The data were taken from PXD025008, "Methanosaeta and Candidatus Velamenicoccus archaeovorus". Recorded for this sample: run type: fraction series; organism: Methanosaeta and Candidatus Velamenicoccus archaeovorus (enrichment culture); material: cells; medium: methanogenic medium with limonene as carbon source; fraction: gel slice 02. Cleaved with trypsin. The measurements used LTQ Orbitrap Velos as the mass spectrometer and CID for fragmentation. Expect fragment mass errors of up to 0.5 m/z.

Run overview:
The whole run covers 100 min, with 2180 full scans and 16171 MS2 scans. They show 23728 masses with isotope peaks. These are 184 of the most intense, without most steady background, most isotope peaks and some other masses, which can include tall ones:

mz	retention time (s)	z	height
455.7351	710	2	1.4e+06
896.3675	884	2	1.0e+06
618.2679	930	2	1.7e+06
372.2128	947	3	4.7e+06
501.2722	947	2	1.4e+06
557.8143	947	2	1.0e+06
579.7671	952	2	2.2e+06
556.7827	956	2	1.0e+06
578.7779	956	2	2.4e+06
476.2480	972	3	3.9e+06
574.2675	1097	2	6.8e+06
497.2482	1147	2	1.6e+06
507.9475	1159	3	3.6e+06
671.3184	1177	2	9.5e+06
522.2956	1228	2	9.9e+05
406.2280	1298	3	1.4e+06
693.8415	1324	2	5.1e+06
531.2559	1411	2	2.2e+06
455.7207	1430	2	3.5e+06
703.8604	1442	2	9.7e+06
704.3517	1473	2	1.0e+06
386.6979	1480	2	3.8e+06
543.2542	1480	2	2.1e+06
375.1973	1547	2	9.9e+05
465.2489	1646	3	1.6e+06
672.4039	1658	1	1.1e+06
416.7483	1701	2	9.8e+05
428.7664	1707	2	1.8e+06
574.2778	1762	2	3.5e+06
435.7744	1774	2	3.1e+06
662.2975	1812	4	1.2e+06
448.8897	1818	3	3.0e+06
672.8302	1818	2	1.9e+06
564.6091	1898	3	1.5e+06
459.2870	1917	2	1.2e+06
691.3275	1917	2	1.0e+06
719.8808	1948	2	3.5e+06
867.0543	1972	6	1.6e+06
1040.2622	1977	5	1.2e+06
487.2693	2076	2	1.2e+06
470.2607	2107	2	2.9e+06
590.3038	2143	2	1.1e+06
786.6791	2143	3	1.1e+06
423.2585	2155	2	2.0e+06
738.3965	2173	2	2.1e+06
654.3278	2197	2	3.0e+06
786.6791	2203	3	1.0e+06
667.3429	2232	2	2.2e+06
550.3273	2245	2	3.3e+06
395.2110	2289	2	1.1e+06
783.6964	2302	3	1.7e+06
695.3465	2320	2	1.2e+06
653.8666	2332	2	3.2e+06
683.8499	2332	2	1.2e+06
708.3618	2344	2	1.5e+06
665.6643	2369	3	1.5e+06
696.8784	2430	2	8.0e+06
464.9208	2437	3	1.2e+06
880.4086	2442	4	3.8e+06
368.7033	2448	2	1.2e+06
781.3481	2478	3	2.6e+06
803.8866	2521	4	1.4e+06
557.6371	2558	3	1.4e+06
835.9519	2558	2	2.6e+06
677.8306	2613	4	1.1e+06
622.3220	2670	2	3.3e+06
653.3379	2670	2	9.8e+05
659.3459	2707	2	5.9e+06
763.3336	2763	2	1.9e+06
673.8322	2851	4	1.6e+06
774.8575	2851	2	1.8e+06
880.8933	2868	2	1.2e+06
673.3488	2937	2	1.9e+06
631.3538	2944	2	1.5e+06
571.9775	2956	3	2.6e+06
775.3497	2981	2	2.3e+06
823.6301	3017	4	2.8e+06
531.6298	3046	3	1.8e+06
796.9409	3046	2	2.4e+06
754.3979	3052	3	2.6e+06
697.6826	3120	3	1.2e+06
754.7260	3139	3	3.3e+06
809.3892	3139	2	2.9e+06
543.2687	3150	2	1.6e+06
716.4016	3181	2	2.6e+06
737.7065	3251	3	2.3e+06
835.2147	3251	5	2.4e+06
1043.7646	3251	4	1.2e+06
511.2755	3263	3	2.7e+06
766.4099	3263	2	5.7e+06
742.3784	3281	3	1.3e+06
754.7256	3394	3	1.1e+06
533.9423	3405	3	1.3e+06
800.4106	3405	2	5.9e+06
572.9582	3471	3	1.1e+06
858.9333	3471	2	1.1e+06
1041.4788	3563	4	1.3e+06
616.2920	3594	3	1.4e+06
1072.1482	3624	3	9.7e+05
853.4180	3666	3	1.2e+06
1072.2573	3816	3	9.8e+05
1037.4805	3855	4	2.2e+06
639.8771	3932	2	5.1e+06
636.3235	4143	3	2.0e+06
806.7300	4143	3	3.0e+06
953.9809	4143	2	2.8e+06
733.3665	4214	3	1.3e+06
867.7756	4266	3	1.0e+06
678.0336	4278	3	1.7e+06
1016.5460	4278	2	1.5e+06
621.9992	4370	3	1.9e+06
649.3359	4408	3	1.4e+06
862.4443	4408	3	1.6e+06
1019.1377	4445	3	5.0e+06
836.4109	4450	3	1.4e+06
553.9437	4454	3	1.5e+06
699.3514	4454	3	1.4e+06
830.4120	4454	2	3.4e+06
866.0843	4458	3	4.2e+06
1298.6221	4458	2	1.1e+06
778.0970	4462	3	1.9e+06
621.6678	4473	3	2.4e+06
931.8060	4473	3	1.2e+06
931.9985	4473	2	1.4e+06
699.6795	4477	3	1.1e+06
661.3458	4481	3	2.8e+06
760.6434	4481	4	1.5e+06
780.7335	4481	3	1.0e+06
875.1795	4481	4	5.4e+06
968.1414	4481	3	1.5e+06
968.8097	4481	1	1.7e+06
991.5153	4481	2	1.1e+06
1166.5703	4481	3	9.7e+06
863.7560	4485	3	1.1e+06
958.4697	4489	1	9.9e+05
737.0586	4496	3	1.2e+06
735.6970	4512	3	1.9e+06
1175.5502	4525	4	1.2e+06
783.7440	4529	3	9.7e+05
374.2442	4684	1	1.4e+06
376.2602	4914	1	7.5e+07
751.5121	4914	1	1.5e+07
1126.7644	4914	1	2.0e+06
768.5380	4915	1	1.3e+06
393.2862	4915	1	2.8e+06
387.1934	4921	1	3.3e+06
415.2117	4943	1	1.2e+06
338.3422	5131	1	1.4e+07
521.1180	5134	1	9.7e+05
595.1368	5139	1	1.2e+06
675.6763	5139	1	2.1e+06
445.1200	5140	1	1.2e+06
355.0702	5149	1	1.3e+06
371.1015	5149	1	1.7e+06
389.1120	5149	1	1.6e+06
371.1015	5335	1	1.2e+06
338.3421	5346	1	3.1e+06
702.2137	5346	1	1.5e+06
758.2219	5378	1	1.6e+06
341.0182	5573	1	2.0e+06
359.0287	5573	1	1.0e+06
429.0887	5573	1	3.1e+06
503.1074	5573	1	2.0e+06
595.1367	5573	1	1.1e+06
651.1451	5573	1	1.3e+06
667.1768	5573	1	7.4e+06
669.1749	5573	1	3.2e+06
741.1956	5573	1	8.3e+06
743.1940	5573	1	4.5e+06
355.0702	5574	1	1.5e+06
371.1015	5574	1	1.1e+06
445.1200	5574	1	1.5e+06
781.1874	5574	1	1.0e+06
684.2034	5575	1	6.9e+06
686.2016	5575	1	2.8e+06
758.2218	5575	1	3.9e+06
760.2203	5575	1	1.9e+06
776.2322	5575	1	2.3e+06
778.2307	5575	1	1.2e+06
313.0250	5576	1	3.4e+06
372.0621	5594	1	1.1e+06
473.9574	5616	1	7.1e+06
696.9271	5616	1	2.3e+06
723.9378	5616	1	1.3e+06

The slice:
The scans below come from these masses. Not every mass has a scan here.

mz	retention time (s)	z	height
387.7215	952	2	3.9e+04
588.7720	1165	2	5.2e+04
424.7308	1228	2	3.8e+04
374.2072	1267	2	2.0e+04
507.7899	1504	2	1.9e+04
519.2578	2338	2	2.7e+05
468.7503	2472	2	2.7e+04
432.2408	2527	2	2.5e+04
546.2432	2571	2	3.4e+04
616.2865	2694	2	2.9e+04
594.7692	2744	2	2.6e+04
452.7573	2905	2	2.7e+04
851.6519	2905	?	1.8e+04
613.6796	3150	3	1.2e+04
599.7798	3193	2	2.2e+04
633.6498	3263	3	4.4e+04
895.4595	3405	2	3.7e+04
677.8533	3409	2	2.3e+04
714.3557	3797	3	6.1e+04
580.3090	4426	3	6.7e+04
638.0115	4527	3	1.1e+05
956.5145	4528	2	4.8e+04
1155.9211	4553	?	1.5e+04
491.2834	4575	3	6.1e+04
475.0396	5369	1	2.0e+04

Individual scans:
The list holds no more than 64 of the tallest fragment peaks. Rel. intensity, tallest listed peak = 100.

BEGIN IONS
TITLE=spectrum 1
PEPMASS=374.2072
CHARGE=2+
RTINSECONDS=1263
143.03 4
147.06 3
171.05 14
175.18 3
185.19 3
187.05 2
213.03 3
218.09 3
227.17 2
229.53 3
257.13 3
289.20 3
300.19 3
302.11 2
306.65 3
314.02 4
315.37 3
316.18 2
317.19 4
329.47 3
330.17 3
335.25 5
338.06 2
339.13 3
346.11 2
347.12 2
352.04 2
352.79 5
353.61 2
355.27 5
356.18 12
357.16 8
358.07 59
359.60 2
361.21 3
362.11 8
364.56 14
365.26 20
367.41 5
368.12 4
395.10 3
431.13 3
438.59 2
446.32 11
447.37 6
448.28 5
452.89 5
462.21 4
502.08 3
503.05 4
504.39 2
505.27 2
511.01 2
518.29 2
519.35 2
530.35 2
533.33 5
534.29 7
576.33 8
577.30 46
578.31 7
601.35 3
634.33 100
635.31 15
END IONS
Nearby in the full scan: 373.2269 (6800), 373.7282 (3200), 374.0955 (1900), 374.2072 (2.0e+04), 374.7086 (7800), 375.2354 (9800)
Proposed sequence: IGMEVAK [0.90]
Interpreted peaks:
y_6: 634.33
y_5: 577.30
precursor-H2O++: 365.26
y_6 M+1: 635.31
b_2: 171.05
y_4: 446.32
y_5 M+1: 578.31
y_3: 317.19
y_1: 147.06
b_6: 601.35
b_4: 431.13
y_2: 218.09
y_3-NH3: 300.19
b_3: 302.11
b_5: 530.35

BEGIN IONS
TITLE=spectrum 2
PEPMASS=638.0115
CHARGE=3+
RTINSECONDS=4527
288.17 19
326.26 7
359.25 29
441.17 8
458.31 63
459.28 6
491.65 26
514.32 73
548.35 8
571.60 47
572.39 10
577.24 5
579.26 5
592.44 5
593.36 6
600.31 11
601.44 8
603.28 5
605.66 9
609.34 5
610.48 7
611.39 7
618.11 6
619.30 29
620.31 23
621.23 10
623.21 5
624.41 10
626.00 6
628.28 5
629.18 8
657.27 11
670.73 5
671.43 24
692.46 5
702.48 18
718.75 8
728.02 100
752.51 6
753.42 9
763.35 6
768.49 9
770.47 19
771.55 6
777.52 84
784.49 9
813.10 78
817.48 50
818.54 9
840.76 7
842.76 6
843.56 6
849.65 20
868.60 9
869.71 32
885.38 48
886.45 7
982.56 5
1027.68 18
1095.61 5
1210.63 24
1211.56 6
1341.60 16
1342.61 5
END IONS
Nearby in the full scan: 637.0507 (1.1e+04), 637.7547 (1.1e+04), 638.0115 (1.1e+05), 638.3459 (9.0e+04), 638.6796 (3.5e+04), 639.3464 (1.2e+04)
Proposed sequence: TLAENAGLDPIDMLVALR [0.99]
Interpreted peaks:
b_14++: 728.02
b_15++: 777.52
b_16++: 813.10
y_9++: 514.32
y_4: 458.31
y_7: 817.48
b_9: 885.38
y_5 or y_10++: 571.60
b_17++: 869.71
y_3: 359.25
b_10++: 491.65
b_13++: 671.43
b_12: 1210.63
y_16++: 849.65
b_8: 770.47
y_2: 288.17
y_6: 702.48
y_9: 1027.68
b_13: 1341.60
b_6: 600.31
b_7: 657.27
y_7 M+1: 818.54
b_12++: 605.66
b_8-NH3: 753.42
b_15-H2O++: 768.49
b_11++: 548.35
b_9 M+1: 886.45
y_4 M+1: 459.28
b_12 M+1: 1211.56
b_8 M+1: 771.55
b_11: 1095.61
y_11++: 628.28
b_13 M+1: 1342.61
b_10: 982.56
y_13++: 692.46

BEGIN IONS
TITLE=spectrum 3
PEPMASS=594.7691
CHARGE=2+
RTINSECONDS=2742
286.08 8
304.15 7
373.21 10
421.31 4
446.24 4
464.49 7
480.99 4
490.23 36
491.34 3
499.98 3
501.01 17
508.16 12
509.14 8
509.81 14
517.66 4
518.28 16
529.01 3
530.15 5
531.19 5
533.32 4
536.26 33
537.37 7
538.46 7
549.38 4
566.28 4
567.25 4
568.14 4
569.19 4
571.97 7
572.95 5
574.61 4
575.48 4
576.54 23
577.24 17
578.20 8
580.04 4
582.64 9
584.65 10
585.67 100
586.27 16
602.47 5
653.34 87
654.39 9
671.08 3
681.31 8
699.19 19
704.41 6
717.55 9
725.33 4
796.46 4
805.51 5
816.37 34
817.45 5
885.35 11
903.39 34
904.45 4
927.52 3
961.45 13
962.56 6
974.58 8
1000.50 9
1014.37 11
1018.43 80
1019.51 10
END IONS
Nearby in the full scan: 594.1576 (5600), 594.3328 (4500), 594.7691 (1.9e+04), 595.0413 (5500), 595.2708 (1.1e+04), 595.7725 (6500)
Proposed sequence: GIDSYYWER [0.99]
Interpreted peaks:
precursor-H2O++: 585.67
y_4: 653.34
y_7: 1018.43
y_3: 490.23
y_5: 816.37
y_6: 903.39
b_5: 536.26
b_6: 699.19
b_5-H2O: 518.28
y_7++: 509.81
b_8: 1014.37
b_7: 885.35
y_7 M+1: 1019.51
b_4: 373.21
y_4 M+1: 654.39
y_7-H2O: 1000.50
b_3: 286.08
b_6-H2O: 681.31
y_2: 304.15
b_5 M+1: 537.37
y_5 M+1: 817.45
y_6 M+1: 904.45
y_8++: 566.28
y_3 M+1: 491.34

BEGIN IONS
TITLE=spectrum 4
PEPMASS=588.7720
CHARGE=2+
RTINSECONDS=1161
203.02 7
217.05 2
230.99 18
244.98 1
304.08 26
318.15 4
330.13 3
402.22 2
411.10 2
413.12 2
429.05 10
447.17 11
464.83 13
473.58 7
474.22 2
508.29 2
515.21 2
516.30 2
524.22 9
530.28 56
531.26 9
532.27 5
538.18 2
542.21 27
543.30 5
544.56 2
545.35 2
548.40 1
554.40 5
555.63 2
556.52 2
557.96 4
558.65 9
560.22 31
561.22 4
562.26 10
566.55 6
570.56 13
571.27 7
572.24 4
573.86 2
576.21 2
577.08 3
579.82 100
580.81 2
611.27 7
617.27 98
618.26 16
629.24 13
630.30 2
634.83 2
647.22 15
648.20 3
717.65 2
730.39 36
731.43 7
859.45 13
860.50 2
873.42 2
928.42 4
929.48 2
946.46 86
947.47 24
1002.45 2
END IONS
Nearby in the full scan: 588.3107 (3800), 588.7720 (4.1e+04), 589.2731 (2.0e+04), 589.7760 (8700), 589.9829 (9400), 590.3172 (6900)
Proposed sequence: TESELSPEER [0.99]
Interpreted peaks:
precursor-H2O++: 579.82
y_5: 617.27
y_8: 946.46
y_4: 530.28
y_6: 730.39
b_5: 560.22
b_5-H2O: 542.21
y_2: 304.08
y_8 M+1: 947.47
b_2: 230.99
y_5 M+1: 618.26
b_6: 647.22
y_8-H2O++: 464.83
b_6-H2O: 629.24
y_7: 859.45
b_4: 447.17
b_4-H2O: 429.05
y_4 M+1: 531.26
y_6 M+1: 731.43
a_2: 203.02
b_5-H2O M+1: 543.30
b_3: 318.15
b_5 M+1: 561.22
y_8-H2O: 928.42
b_6 M+1: 648.20
b_8: 873.42
y_7 M+1: 860.50
b_6-H2O M+1: 630.30
b_9: 1002.45

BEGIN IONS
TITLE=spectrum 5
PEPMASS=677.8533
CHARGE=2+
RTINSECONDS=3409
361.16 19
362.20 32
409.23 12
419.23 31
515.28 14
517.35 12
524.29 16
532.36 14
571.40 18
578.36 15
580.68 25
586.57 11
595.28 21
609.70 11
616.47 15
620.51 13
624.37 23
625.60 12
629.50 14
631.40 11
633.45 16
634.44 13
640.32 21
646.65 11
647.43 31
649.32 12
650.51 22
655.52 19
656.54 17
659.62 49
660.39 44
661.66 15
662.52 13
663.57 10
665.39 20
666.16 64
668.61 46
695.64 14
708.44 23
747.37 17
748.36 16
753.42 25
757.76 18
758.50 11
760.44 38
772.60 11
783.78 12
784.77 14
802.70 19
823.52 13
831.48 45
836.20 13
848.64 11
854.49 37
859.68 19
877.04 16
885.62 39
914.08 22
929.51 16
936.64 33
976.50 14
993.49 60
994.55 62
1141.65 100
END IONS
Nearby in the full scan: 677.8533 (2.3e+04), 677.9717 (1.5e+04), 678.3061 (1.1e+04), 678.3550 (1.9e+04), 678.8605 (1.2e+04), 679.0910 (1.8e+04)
Proposed sequence: NVFYALDIGSQK [0.99]
Interpreted peaks:
y_10: 1141.65
y_9: 994.55
b_9: 993.49
precursor-H2O++: 668.61
y_8: 831.48
y_7: 760.44
b_8: 936.64
y_3: 362.20
y_4: 419.23
y_6: 647.43
b_6: 708.44
b_5: 595.28
b_3: 361.16
y_10++: 571.40
b_4: 524.29
b_5-NH3: 578.36
b_9-NH3 or y_9-H2O: 976.50
y_5-NH3: 515.28
y_5: 532.36
b_7: 823.52

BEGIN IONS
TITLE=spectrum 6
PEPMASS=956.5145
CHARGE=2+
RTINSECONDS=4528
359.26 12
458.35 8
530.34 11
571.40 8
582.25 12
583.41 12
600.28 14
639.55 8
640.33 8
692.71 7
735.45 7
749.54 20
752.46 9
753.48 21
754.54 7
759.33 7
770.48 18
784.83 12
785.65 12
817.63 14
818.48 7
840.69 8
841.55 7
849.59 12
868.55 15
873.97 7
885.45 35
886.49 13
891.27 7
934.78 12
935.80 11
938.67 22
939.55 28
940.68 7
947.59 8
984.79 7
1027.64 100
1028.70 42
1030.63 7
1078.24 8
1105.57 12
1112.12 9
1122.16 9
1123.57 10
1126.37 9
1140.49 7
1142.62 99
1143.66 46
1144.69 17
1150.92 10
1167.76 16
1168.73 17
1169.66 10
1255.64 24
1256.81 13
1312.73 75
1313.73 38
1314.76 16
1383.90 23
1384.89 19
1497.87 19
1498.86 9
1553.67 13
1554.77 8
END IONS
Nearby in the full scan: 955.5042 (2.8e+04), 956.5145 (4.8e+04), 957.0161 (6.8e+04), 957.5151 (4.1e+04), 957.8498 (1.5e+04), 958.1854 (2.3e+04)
Same neutral mass as scan 2, at another charge and at about the same time. Shared peaks include scan 2's b_8, b_9, y_3, y_4, y_7, y_9, y_13++ and y_16++.
Proposed sequence: TLAENAGLDPIDMLVALR [0.99]
Interpreted peaks:
y_9: 1027.64
y_10: 1142.62
y_12: 1312.73
y_10 M+1: 1143.66
y_9 M+1: 1028.70
y_12 M+1: 1313.73
b_9: 885.45
y_11: 1255.64
y_13: 1383.90
b_8-NH3: 753.48
y_14++: 749.54
y_14: 1497.87
y_13 M+1: 1384.89
b_8: 770.48
b_6: 600.28
y_7: 817.63
y_11 M+1: 1256.81
b_9 M+1: 886.49
b_15: 1553.67
b_6-NH3: 583.41
b_6-H2O: 582.25
y_3: 359.26
y_16++: 849.59
b_8-H2O: 752.46
y_14 M+1: 1498.86
b_7-NH3: 640.33
y_5: 571.40
y_16-H2O++: 840.69
y_4: 458.35
b_15 M+1: 1554.77
precursor-H2O++: 947.59
y_7 M+1: 818.48
b_8-NH3 M+1: 754.54
y_13++: 692.71

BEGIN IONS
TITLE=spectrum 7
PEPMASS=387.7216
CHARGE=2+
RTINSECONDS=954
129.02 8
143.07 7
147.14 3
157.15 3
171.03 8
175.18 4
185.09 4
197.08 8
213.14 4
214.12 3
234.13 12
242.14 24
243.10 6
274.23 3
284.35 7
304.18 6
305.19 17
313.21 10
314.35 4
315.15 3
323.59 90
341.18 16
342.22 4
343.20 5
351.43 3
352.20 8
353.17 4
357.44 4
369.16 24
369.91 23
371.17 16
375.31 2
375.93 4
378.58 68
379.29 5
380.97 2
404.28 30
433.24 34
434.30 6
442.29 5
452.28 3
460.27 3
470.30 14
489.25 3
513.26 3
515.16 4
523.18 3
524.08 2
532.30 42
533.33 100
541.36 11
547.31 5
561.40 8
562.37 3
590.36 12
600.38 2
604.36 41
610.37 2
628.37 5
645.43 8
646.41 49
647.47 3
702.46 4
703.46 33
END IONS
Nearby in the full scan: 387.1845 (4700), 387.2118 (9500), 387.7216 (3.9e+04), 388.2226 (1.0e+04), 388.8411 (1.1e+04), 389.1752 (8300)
Proposed sequence: AGLEVASK [0.99]
Interpreted peaks:
y_5: 533.33
y_6++: 323.59
precursor-H2O++: 378.58
y_6: 646.41
y_7: 703.46
y_4: 404.28
b_3: 242.14
y_3: 305.19
b_4: 371.17
b_5: 470.30
y_2: 234.13
b_6: 541.36
y_7++: 352.20
b_2: 129.02
a_5: 442.29
b_5-H2O: 452.28
y_1: 147.14
y_6 M+1: 647.47
b_7-H2O: 610.37
a_7: 600.38

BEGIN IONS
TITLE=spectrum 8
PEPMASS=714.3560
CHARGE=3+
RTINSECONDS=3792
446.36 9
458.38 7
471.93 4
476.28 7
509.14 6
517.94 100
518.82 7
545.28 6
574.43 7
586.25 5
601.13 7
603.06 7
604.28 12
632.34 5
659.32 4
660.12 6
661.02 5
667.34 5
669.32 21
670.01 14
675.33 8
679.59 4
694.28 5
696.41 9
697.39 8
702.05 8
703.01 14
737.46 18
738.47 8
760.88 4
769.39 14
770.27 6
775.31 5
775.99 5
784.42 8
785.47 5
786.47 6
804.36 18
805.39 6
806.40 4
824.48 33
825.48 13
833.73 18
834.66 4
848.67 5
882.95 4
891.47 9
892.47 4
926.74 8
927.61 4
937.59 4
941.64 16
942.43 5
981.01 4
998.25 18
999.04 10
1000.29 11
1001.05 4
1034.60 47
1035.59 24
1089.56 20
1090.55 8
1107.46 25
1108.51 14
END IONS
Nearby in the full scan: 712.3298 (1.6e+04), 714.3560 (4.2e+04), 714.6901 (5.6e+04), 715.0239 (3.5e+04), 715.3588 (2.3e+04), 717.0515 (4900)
Proposed sequence: AAFSVQAESSEPLSYQWLK [0.99]
Interpreted peaks:
y_8++: 517.94
y_8: 1034.60
y_6: 824.48
b_11: 1107.46
y_11++: 669.32
b_11-H2O: 1089.56
y_14++: 833.73
b_8: 804.36
y_5: 737.46
b_18++: 998.25
b_17++: 941.64
b_14++: 703.01
b_11 M+1: 1108.51
y_13++: 769.39
y_6 M+1: 825.48
b_6: 604.28
y_17++: 1000.29
b_9: 891.47
y_3 or b_9++: 446.36
b_15++: 784.42
y_5 M+1: 738.47
y_16++: 926.74
b_7: 675.33
b_5: 476.28
y_4: 574.43
b_8 M+1: 805.39
b_13++: 659.32
y_7: 937.59
y_15++: 882.95
b_9 M+1: 892.47

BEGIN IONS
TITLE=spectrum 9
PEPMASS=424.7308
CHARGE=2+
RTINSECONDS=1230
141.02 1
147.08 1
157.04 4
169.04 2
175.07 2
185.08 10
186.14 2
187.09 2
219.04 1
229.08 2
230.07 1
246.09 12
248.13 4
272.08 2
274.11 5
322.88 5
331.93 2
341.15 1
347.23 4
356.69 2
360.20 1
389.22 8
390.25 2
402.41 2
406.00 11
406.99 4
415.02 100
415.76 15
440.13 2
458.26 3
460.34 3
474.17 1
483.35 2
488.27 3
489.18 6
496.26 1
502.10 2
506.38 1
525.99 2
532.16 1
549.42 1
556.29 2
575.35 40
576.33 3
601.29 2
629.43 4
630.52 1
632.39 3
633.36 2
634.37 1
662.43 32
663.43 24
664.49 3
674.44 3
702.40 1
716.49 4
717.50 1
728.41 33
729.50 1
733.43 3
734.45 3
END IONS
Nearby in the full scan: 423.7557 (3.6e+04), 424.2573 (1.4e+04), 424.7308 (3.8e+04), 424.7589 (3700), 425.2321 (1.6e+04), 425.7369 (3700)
Proposed sequence: C[Propionamide]VDIVTK [0.99]
Interpreted peaks:
y_5: 575.35
precursor-H2O++: 415.76
a_2: 246.09
b_3: 389.22
b_2: 274.11
y_3: 347.23
y_2: 248.13
y_4: 460.34
y_5 M+1: 576.33
y_6: 674.44
b_4: 502.10
b_3 M+1: 390.25
b_5: 601.29

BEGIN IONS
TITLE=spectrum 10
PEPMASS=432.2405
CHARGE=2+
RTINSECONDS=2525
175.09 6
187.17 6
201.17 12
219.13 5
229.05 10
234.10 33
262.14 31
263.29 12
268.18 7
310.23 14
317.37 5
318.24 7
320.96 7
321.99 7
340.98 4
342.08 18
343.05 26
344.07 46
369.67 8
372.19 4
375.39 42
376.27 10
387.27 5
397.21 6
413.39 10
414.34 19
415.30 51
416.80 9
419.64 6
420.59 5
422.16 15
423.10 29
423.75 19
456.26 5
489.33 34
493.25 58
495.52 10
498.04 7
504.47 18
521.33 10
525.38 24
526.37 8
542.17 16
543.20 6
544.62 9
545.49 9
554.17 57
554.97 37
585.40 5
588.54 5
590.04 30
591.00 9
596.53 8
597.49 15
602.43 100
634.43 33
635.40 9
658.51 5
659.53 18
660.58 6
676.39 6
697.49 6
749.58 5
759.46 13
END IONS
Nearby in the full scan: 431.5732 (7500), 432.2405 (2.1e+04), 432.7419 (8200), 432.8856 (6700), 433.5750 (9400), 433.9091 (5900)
Proposed sequence: NFLNLSR [0.98]
Interpreted peaks:
y_5: 602.43
y_3 or y_6++: 375.39
y_4: 489.33
a_2: 234.10
b_2 or y_2: 262.14
y_1: 175.09
y_6: 749.58

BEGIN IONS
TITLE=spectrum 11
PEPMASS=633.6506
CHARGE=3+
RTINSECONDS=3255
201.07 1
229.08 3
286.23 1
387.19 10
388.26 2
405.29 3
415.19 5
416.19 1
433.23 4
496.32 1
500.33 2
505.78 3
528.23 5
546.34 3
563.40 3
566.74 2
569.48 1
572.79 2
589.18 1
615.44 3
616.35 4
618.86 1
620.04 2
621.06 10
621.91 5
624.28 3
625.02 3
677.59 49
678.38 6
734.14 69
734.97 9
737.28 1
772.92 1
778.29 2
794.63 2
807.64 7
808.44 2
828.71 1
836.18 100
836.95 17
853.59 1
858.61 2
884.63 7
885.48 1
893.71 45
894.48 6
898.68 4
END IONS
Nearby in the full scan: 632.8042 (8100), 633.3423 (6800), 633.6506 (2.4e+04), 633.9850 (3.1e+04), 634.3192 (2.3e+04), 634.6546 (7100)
Proposed sequence: IDGFILDDSGKEIGYEK [0.99]
Interpreted peaks:
y_15++: 836.18
y_13++: 734.14
y_12++: 677.59
y_16++: 893.71
y_11++: 621.06
y_14++: 807.64
b_4-H2O: 415.19
b_5-H2O: 528.23
b_4: 433.23
b_2: 229.08
y_10++: 563.40
y_9++: 505.78
b_5: 546.34
b_4-H2O M+1: 416.19

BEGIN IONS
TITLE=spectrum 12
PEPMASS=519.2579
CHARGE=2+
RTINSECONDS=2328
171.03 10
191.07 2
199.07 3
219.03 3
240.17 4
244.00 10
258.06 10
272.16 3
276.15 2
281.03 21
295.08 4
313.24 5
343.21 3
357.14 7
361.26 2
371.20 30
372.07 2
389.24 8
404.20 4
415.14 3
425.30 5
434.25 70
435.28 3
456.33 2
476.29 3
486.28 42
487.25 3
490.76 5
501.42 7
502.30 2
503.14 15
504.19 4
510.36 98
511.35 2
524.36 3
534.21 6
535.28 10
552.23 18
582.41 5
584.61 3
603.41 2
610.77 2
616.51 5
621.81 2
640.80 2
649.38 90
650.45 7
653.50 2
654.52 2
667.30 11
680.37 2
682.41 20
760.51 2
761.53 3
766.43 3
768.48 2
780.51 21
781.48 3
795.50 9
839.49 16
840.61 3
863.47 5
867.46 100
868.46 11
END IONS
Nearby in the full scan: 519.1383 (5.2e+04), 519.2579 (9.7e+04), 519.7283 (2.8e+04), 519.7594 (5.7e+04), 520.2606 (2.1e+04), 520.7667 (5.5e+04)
Proposed sequence: GISMYDPVR [0.99]
Interpreted peaks:
y_7: 867.46
precursor-H2O++: 510.36
y_5: 649.38
y_7++: 434.25
y_4: 486.28
y_3 or b_4-H2O: 371.20
y_6: 780.51
b_5: 552.23
b_6: 667.30
y_7 M+1: 868.46
b_2: 171.03
y_4++: 244.00
b_3: 258.06
b_4: 389.24
y_5 M+1: 650.45
b_5-H2O: 534.21
y_8++: 490.76
b_8: 863.47
b_3-H2O: 240.17
y_4 M+1: 487.25
y_6 M+1: 781.48

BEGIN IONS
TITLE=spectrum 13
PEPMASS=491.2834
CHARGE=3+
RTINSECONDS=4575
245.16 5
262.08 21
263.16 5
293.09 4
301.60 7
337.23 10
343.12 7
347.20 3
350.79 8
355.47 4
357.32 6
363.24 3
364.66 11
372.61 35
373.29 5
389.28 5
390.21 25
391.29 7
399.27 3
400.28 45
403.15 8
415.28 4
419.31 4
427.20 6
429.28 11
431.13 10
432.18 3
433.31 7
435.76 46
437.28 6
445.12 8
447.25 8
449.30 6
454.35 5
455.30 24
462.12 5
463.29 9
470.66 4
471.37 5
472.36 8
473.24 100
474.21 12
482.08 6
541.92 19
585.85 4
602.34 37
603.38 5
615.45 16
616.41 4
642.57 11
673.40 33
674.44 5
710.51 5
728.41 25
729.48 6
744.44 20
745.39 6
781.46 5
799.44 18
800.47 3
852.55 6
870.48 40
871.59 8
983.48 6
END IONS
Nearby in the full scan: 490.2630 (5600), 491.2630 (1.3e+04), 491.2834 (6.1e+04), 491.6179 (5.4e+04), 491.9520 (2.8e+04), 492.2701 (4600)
Proposed sequence: TSLIEAIAALVQDK [0.99]
Interpreted peaks:
b_9++: 435.76
b_8++: 400.28
b_9: 870.48
y_5: 602.34
y_7++: 372.61
y_6: 673.40
y_3: 390.21
b_7: 728.41
y_2: 262.08
y_7: 744.44
b_11++: 541.92
b_8: 799.44
b_6: 615.45
y_12++: 642.57
b_7++: 364.66
y_8++: 429.28
y_6++: 337.23
b_9 M+1: 871.59
y_7 M+1: 745.39
b_10: 983.48
b_7 M+1: 729.48
y_6 M+1: 674.44
b_8-H2O: 781.46
y_5 M+1: 603.38
y_11++: 585.85
b_6 M+1: 616.41
b_4: 415.28
b_8 M+1: 800.47

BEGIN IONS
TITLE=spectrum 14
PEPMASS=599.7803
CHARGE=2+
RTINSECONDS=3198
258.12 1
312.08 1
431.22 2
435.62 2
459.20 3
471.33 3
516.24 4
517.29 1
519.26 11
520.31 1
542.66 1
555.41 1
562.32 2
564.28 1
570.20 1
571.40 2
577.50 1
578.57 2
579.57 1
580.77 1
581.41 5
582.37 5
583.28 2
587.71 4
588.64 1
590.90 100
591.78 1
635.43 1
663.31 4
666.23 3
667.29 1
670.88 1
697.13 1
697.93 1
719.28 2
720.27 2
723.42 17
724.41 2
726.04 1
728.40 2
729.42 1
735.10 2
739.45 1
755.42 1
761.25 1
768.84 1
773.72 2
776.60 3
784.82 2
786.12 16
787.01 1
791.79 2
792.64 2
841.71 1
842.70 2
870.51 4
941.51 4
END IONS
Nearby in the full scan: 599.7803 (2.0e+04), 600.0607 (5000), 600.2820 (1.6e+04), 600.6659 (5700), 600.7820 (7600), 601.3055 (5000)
Proposed sequence: QEAFGFGWEK [0.99]
Interpreted peaks:
precursor-H2O++: 590.90
y_6: 723.42
y_4: 519.26
b_6-NH3: 663.31
b_5-NH3: 516.24
y_8: 941.51
y_7: 870.51
y_5: 666.23
b_4-NH3: 459.20
y_8++: 471.33
y_6 M+1: 724.41
y_4 M+1: 520.31
y_5 M+1: 667.29
b_5-NH3 M+1: 517.29

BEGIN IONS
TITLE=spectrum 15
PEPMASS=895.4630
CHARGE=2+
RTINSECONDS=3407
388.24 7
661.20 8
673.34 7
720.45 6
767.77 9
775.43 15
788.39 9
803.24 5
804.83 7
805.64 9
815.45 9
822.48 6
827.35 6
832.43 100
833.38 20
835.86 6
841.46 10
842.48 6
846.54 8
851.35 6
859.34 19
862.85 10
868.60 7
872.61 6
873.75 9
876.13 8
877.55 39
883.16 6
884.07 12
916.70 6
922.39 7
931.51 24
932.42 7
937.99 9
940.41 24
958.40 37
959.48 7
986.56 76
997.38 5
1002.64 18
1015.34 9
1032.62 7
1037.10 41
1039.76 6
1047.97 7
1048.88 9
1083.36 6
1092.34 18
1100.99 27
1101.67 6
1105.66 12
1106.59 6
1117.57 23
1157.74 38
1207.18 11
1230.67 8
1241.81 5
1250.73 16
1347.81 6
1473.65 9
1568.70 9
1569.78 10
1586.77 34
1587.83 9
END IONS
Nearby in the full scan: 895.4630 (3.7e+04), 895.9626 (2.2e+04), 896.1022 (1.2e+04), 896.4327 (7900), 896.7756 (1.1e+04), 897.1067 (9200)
Proposed sequence: EITDTLDAVGNTTAAIGK [0.99]
Interpreted peaks:
y_9: 832.43
b_9: 958.40
b_16: 1586.77
y_10: 931.51
b_9-H2O: 940.41
y_12: 1117.57
y_9 M+1: 833.38
b_8: 859.34
y_11: 1002.64
y_8: 775.43
b_16-NH3: 1569.78
b_8-H2O: 841.46
b_16-H2O: 1568.70
b_15: 1473.65
y_9-NH3: 815.45
b_7: 788.39
b_10: 1015.34
b_16 M+1: 1587.83
y_13: 1230.67
b_9 M+1: 959.48
b_6: 673.34
y_4: 388.24
y_10 M+1: 932.42
b_8-H2O M+1: 842.48
b_10-H2O: 997.38

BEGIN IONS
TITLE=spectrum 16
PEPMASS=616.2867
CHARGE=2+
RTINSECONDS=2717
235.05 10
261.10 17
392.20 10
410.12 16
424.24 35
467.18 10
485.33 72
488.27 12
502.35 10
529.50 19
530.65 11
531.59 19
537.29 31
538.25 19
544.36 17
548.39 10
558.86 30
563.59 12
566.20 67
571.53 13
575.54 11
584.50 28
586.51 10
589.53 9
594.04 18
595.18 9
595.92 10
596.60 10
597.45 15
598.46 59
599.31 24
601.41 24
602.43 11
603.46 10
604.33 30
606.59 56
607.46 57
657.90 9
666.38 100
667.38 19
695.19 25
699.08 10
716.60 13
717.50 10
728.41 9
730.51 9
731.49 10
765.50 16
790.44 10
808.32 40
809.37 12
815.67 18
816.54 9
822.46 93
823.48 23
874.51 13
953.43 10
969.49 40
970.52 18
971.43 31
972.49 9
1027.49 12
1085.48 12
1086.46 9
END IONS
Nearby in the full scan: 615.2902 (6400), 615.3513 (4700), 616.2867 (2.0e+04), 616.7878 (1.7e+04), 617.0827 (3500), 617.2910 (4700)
Proposed sequence: DFM[Oxidation]GVELYNK [0.99]
Interpreted peaks:
y_5: 666.38
y_7: 822.46
y_8++: 485.33
b_5: 566.20
precursor-H2O++: 607.46
b_7: 808.32
y_8: 969.49
y_3: 424.24
b_8: 971.43
y_4: 537.29
y_9++: 558.86
b_6: 695.19
y_7 M+1: 823.48
y_5 M+1: 667.38
y_8 M+1: 970.52
y_2: 261.10
y_6: 765.50
b_3: 410.12
b_9: 1085.48
b_7 M+1: 809.37
b_3-H2O: 392.20
b_7-H2O: 790.44
a_2: 235.05
b_8-H2O: 953.43
b_4: 467.18
b_8 M+1: 972.49
b_9 M+1: 1086.46

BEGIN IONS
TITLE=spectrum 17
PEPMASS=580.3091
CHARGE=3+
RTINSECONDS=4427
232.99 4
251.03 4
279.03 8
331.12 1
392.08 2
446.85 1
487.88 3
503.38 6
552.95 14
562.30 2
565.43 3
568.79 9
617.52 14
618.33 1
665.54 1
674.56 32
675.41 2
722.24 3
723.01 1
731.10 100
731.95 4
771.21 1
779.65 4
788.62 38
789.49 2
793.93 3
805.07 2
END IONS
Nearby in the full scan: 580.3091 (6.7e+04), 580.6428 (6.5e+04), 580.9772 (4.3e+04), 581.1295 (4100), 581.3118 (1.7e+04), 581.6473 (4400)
Proposed sequence: YDLNEVILAYVDRR [0.99]
Interpreted peaks:
y_12++: 731.10
y_13++: 788.62
y_11++: 674.56
y_10++: 617.52
y_9++: 552.95
b_2: 279.03
y_8++: 503.38
a_2: 251.03

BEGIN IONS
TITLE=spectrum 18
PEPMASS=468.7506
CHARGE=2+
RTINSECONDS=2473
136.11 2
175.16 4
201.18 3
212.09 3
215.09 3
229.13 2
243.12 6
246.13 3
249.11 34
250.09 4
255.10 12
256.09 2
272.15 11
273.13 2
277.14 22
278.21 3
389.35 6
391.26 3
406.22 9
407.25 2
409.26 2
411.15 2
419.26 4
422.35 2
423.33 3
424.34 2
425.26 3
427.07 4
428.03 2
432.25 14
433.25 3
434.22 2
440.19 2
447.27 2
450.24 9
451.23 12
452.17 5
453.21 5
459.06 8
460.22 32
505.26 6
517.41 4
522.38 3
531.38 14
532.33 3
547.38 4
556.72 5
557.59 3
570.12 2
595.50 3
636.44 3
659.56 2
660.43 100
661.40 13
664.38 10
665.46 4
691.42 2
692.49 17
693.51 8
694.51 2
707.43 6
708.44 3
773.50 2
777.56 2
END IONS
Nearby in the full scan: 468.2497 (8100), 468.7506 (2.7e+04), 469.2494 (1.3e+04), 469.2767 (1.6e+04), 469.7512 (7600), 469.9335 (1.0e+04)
Proposed sequence: YIEVWAR [0.99]
Interpreted peaks:
y_5: 660.43
a_2: 249.11
precursor-H2O++: 460.22
b_2: 277.14
y_4: 531.38
y_3: 432.25
y_5 M+1: 661.40
b_3: 406.22
b_4: 505.26
y_1: 175.16
y_3 M+1: 433.25
y_2: 246.13
y_4 M+1: 532.33
y_6: 773.50
y_2-NH3: 229.13
b_3 M+1: 407.25

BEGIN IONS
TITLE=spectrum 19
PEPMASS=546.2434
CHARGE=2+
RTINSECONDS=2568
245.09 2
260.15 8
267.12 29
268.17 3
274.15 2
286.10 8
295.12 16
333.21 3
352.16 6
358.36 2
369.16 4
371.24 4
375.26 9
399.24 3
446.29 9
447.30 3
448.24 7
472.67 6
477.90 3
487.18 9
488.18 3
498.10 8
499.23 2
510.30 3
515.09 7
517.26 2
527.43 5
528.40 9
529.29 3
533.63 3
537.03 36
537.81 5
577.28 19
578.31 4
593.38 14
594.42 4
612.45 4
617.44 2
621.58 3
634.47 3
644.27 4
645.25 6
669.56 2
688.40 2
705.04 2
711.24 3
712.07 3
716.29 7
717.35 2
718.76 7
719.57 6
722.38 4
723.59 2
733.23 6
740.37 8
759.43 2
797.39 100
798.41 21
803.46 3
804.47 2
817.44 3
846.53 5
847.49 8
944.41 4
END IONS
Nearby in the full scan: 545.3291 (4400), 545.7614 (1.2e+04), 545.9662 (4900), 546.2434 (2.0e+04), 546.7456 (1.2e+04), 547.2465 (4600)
Proposed sequence: FFGYEDTGR [0.99]
Interpreted peaks:
y_7: 797.39
precursor-H2O++: 537.03
a_2: 267.12
y_7 M+1: 798.41
y_5: 577.28
b_2: 295.12
a_4: 487.18
y_6: 740.37
y_4: 448.24
b_3: 352.16
y_6-H2O: 722.38
y_8: 944.41
b_5: 644.27
y_5 M+1: 578.31
y_3: 333.21
b_6: 759.43

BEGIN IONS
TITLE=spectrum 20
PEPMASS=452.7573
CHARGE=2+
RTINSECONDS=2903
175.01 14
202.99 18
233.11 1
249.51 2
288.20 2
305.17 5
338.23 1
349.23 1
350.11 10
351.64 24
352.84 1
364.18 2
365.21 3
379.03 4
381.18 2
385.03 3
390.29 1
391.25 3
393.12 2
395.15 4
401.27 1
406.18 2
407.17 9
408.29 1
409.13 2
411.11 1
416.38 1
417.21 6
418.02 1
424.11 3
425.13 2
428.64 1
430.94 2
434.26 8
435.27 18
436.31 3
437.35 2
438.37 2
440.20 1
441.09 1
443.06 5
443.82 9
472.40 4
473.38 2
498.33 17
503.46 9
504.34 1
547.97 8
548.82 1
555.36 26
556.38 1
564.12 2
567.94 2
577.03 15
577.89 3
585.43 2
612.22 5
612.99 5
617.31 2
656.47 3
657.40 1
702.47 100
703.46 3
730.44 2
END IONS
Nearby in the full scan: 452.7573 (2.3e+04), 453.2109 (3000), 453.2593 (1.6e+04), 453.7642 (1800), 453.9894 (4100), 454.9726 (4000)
Proposed sequence: AMFGPILR [0.99]
Interpreted peaks:
y_6: 702.47
y_5: 555.36
y_6++: 351.64
b_2: 202.99
y_4: 498.33
a_2 or y_1: 175.01
b_3: 350.11
precursor-H2O++: 443.82
b_4: 407.17
y_7++: 417.21
y_6 M+1: 703.46
b_7: 730.44
y_2: 288.20
b_6: 617.31
b_4 M+1: 408.29
y_5 M+1: 556.38

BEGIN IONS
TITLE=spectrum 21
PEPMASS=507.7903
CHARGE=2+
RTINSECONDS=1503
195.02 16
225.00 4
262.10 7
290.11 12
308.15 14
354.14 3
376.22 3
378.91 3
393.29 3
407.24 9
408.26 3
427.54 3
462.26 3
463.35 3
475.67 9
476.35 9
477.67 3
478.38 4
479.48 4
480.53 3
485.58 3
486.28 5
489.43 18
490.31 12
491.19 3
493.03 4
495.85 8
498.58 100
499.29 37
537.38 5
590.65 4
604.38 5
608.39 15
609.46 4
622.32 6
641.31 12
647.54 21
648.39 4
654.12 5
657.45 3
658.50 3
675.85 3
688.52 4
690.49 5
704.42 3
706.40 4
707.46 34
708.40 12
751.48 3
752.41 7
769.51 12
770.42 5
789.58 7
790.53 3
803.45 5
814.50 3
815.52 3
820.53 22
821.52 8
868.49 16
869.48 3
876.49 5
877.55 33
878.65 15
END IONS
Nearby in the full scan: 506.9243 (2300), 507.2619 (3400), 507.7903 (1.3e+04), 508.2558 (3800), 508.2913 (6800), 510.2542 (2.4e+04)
Proposed sequence: HGIVAGSFVK [0.99]
Interpreted peaks:
precursor-H2O++: 498.58
y_7: 707.46
y_9: 877.55
y_8: 820.53
b_2: 195.02
b_9: 868.49
y_9 M+1: 878.65
y_6: 608.39
b_3: 308.15
b_3-H2O: 290.11
b_8: 769.51
y_7 M+1: 708.40
b_4: 407.24
y_8 M+1: 821.52
b_7: 622.32
y_7-NH3: 690.49
y_5: 537.38
y_8-NH3: 803.45
b_8 M+1: 770.42
b_7-H2O: 604.38
b_5: 478.38
y_6 M+1: 609.46
y_3: 393.29
b_8-H2O: 751.48
b_9 M+1: 869.48
y_3-NH3: 376.22
b_4 M+1: 408.26
y_4-H2O: 462.26

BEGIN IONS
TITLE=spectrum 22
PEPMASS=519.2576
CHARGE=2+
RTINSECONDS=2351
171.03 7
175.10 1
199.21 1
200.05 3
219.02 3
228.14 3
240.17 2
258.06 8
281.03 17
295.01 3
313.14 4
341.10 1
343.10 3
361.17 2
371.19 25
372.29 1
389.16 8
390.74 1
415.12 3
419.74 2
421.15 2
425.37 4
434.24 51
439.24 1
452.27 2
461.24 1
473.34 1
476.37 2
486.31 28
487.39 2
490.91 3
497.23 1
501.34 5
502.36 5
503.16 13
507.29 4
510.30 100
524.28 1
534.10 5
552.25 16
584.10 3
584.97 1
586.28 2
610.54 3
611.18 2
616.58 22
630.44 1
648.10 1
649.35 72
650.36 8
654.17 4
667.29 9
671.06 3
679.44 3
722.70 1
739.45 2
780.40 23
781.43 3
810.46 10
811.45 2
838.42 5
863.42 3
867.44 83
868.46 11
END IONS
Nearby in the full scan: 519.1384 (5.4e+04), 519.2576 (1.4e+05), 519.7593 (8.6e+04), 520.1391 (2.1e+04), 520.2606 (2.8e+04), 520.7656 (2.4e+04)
Same precursor as scan 12 and at about the same time. Recurring here: scan 12's b_6, b_8, y_4, y_5, y_6, y_7, y_7++ and y_8++.
Proposed sequence: GISMYDPVR [0.99]
Interpreted peaks:
precursor-H2O++: 510.30
y_7: 867.44
y_5: 649.35
y_7++: 434.24
y_4: 486.31
y_3 or b_4-H2O: 371.19
y_6: 780.40
b_5: 552.25
y_7 M+1: 868.46
b_6: 667.29
b_4: 389.16
b_3: 258.06
y_5 M+1: 650.36
b_2: 171.03
b_8: 863.42
y_8++: 490.91
y_6 M+1: 781.43
b_3-H2O: 240.17
y_4 M+1: 487.39
y_1: 175.10

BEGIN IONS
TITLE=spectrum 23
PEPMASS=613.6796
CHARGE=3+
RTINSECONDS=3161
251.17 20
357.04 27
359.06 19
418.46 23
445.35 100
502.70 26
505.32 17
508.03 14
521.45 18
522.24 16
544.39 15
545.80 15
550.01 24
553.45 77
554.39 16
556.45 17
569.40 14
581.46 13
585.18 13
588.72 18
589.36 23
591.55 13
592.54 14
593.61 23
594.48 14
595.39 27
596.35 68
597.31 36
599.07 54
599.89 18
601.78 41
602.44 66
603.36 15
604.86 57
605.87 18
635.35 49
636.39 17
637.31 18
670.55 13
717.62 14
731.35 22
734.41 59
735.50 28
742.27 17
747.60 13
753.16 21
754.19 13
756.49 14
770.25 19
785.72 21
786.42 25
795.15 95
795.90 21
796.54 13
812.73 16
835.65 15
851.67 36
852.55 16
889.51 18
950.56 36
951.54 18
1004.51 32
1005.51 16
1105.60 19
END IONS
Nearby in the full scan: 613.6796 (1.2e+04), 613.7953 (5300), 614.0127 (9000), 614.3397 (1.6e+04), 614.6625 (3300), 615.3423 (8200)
Proposed sequence: HLAISLVTN[Deamidated]GTLLDDKK [0.99]
Interpreted peaks:
y_8++: 445.35
y_15++: 795.15
y_10++: 553.45
b_7: 734.41
b_6: 635.35
b_9: 950.56
y_16++: 851.67
y_9: 1004.51
b_7 M+1: 735.50
y_9++: 502.70
b_8++: 418.46
y_6: 731.35
b_2: 251.17
y_10: 1105.60
b_9 M+1: 951.54
y_8: 889.51
y_4: 505.32
b_6 M+1: 636.39
y_9 M+1: 1005.51
b_11-H2O++: 545.80

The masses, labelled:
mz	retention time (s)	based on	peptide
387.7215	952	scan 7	AGLEVASK
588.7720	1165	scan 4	TESELSPEER
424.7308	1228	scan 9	C[Propionamide]VDIVTK
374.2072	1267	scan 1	IGMEVAK
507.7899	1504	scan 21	HGIVAGSFVK
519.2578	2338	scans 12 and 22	GISMYDPVR
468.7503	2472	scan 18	YIEVWAR
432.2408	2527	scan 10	NFLNLSR
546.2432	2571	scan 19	FFGYEDTGR
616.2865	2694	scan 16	DFM[Oxidation]GVELYNK
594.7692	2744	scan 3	GIDSYYWER
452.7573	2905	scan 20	AMFGPILR
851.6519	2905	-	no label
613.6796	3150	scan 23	HLAISLVTN[Deamidated]GTLLDDKK
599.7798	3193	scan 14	QEAFGFGWEK
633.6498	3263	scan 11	IDGFILDDSGKEIGYEK
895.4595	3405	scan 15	EITDTLDAVGNTTAAIGK
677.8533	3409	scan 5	NVFYALDIGSQK
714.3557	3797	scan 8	AAFSVQAESSEPLSYQWLK
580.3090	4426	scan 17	YDLNEVILAYVDRR
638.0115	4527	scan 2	TLAENAGLDPIDMLVALR
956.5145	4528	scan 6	TLAENAGLDPIDMLVALR
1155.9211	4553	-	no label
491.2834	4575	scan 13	TSLIEAIAALVQDK
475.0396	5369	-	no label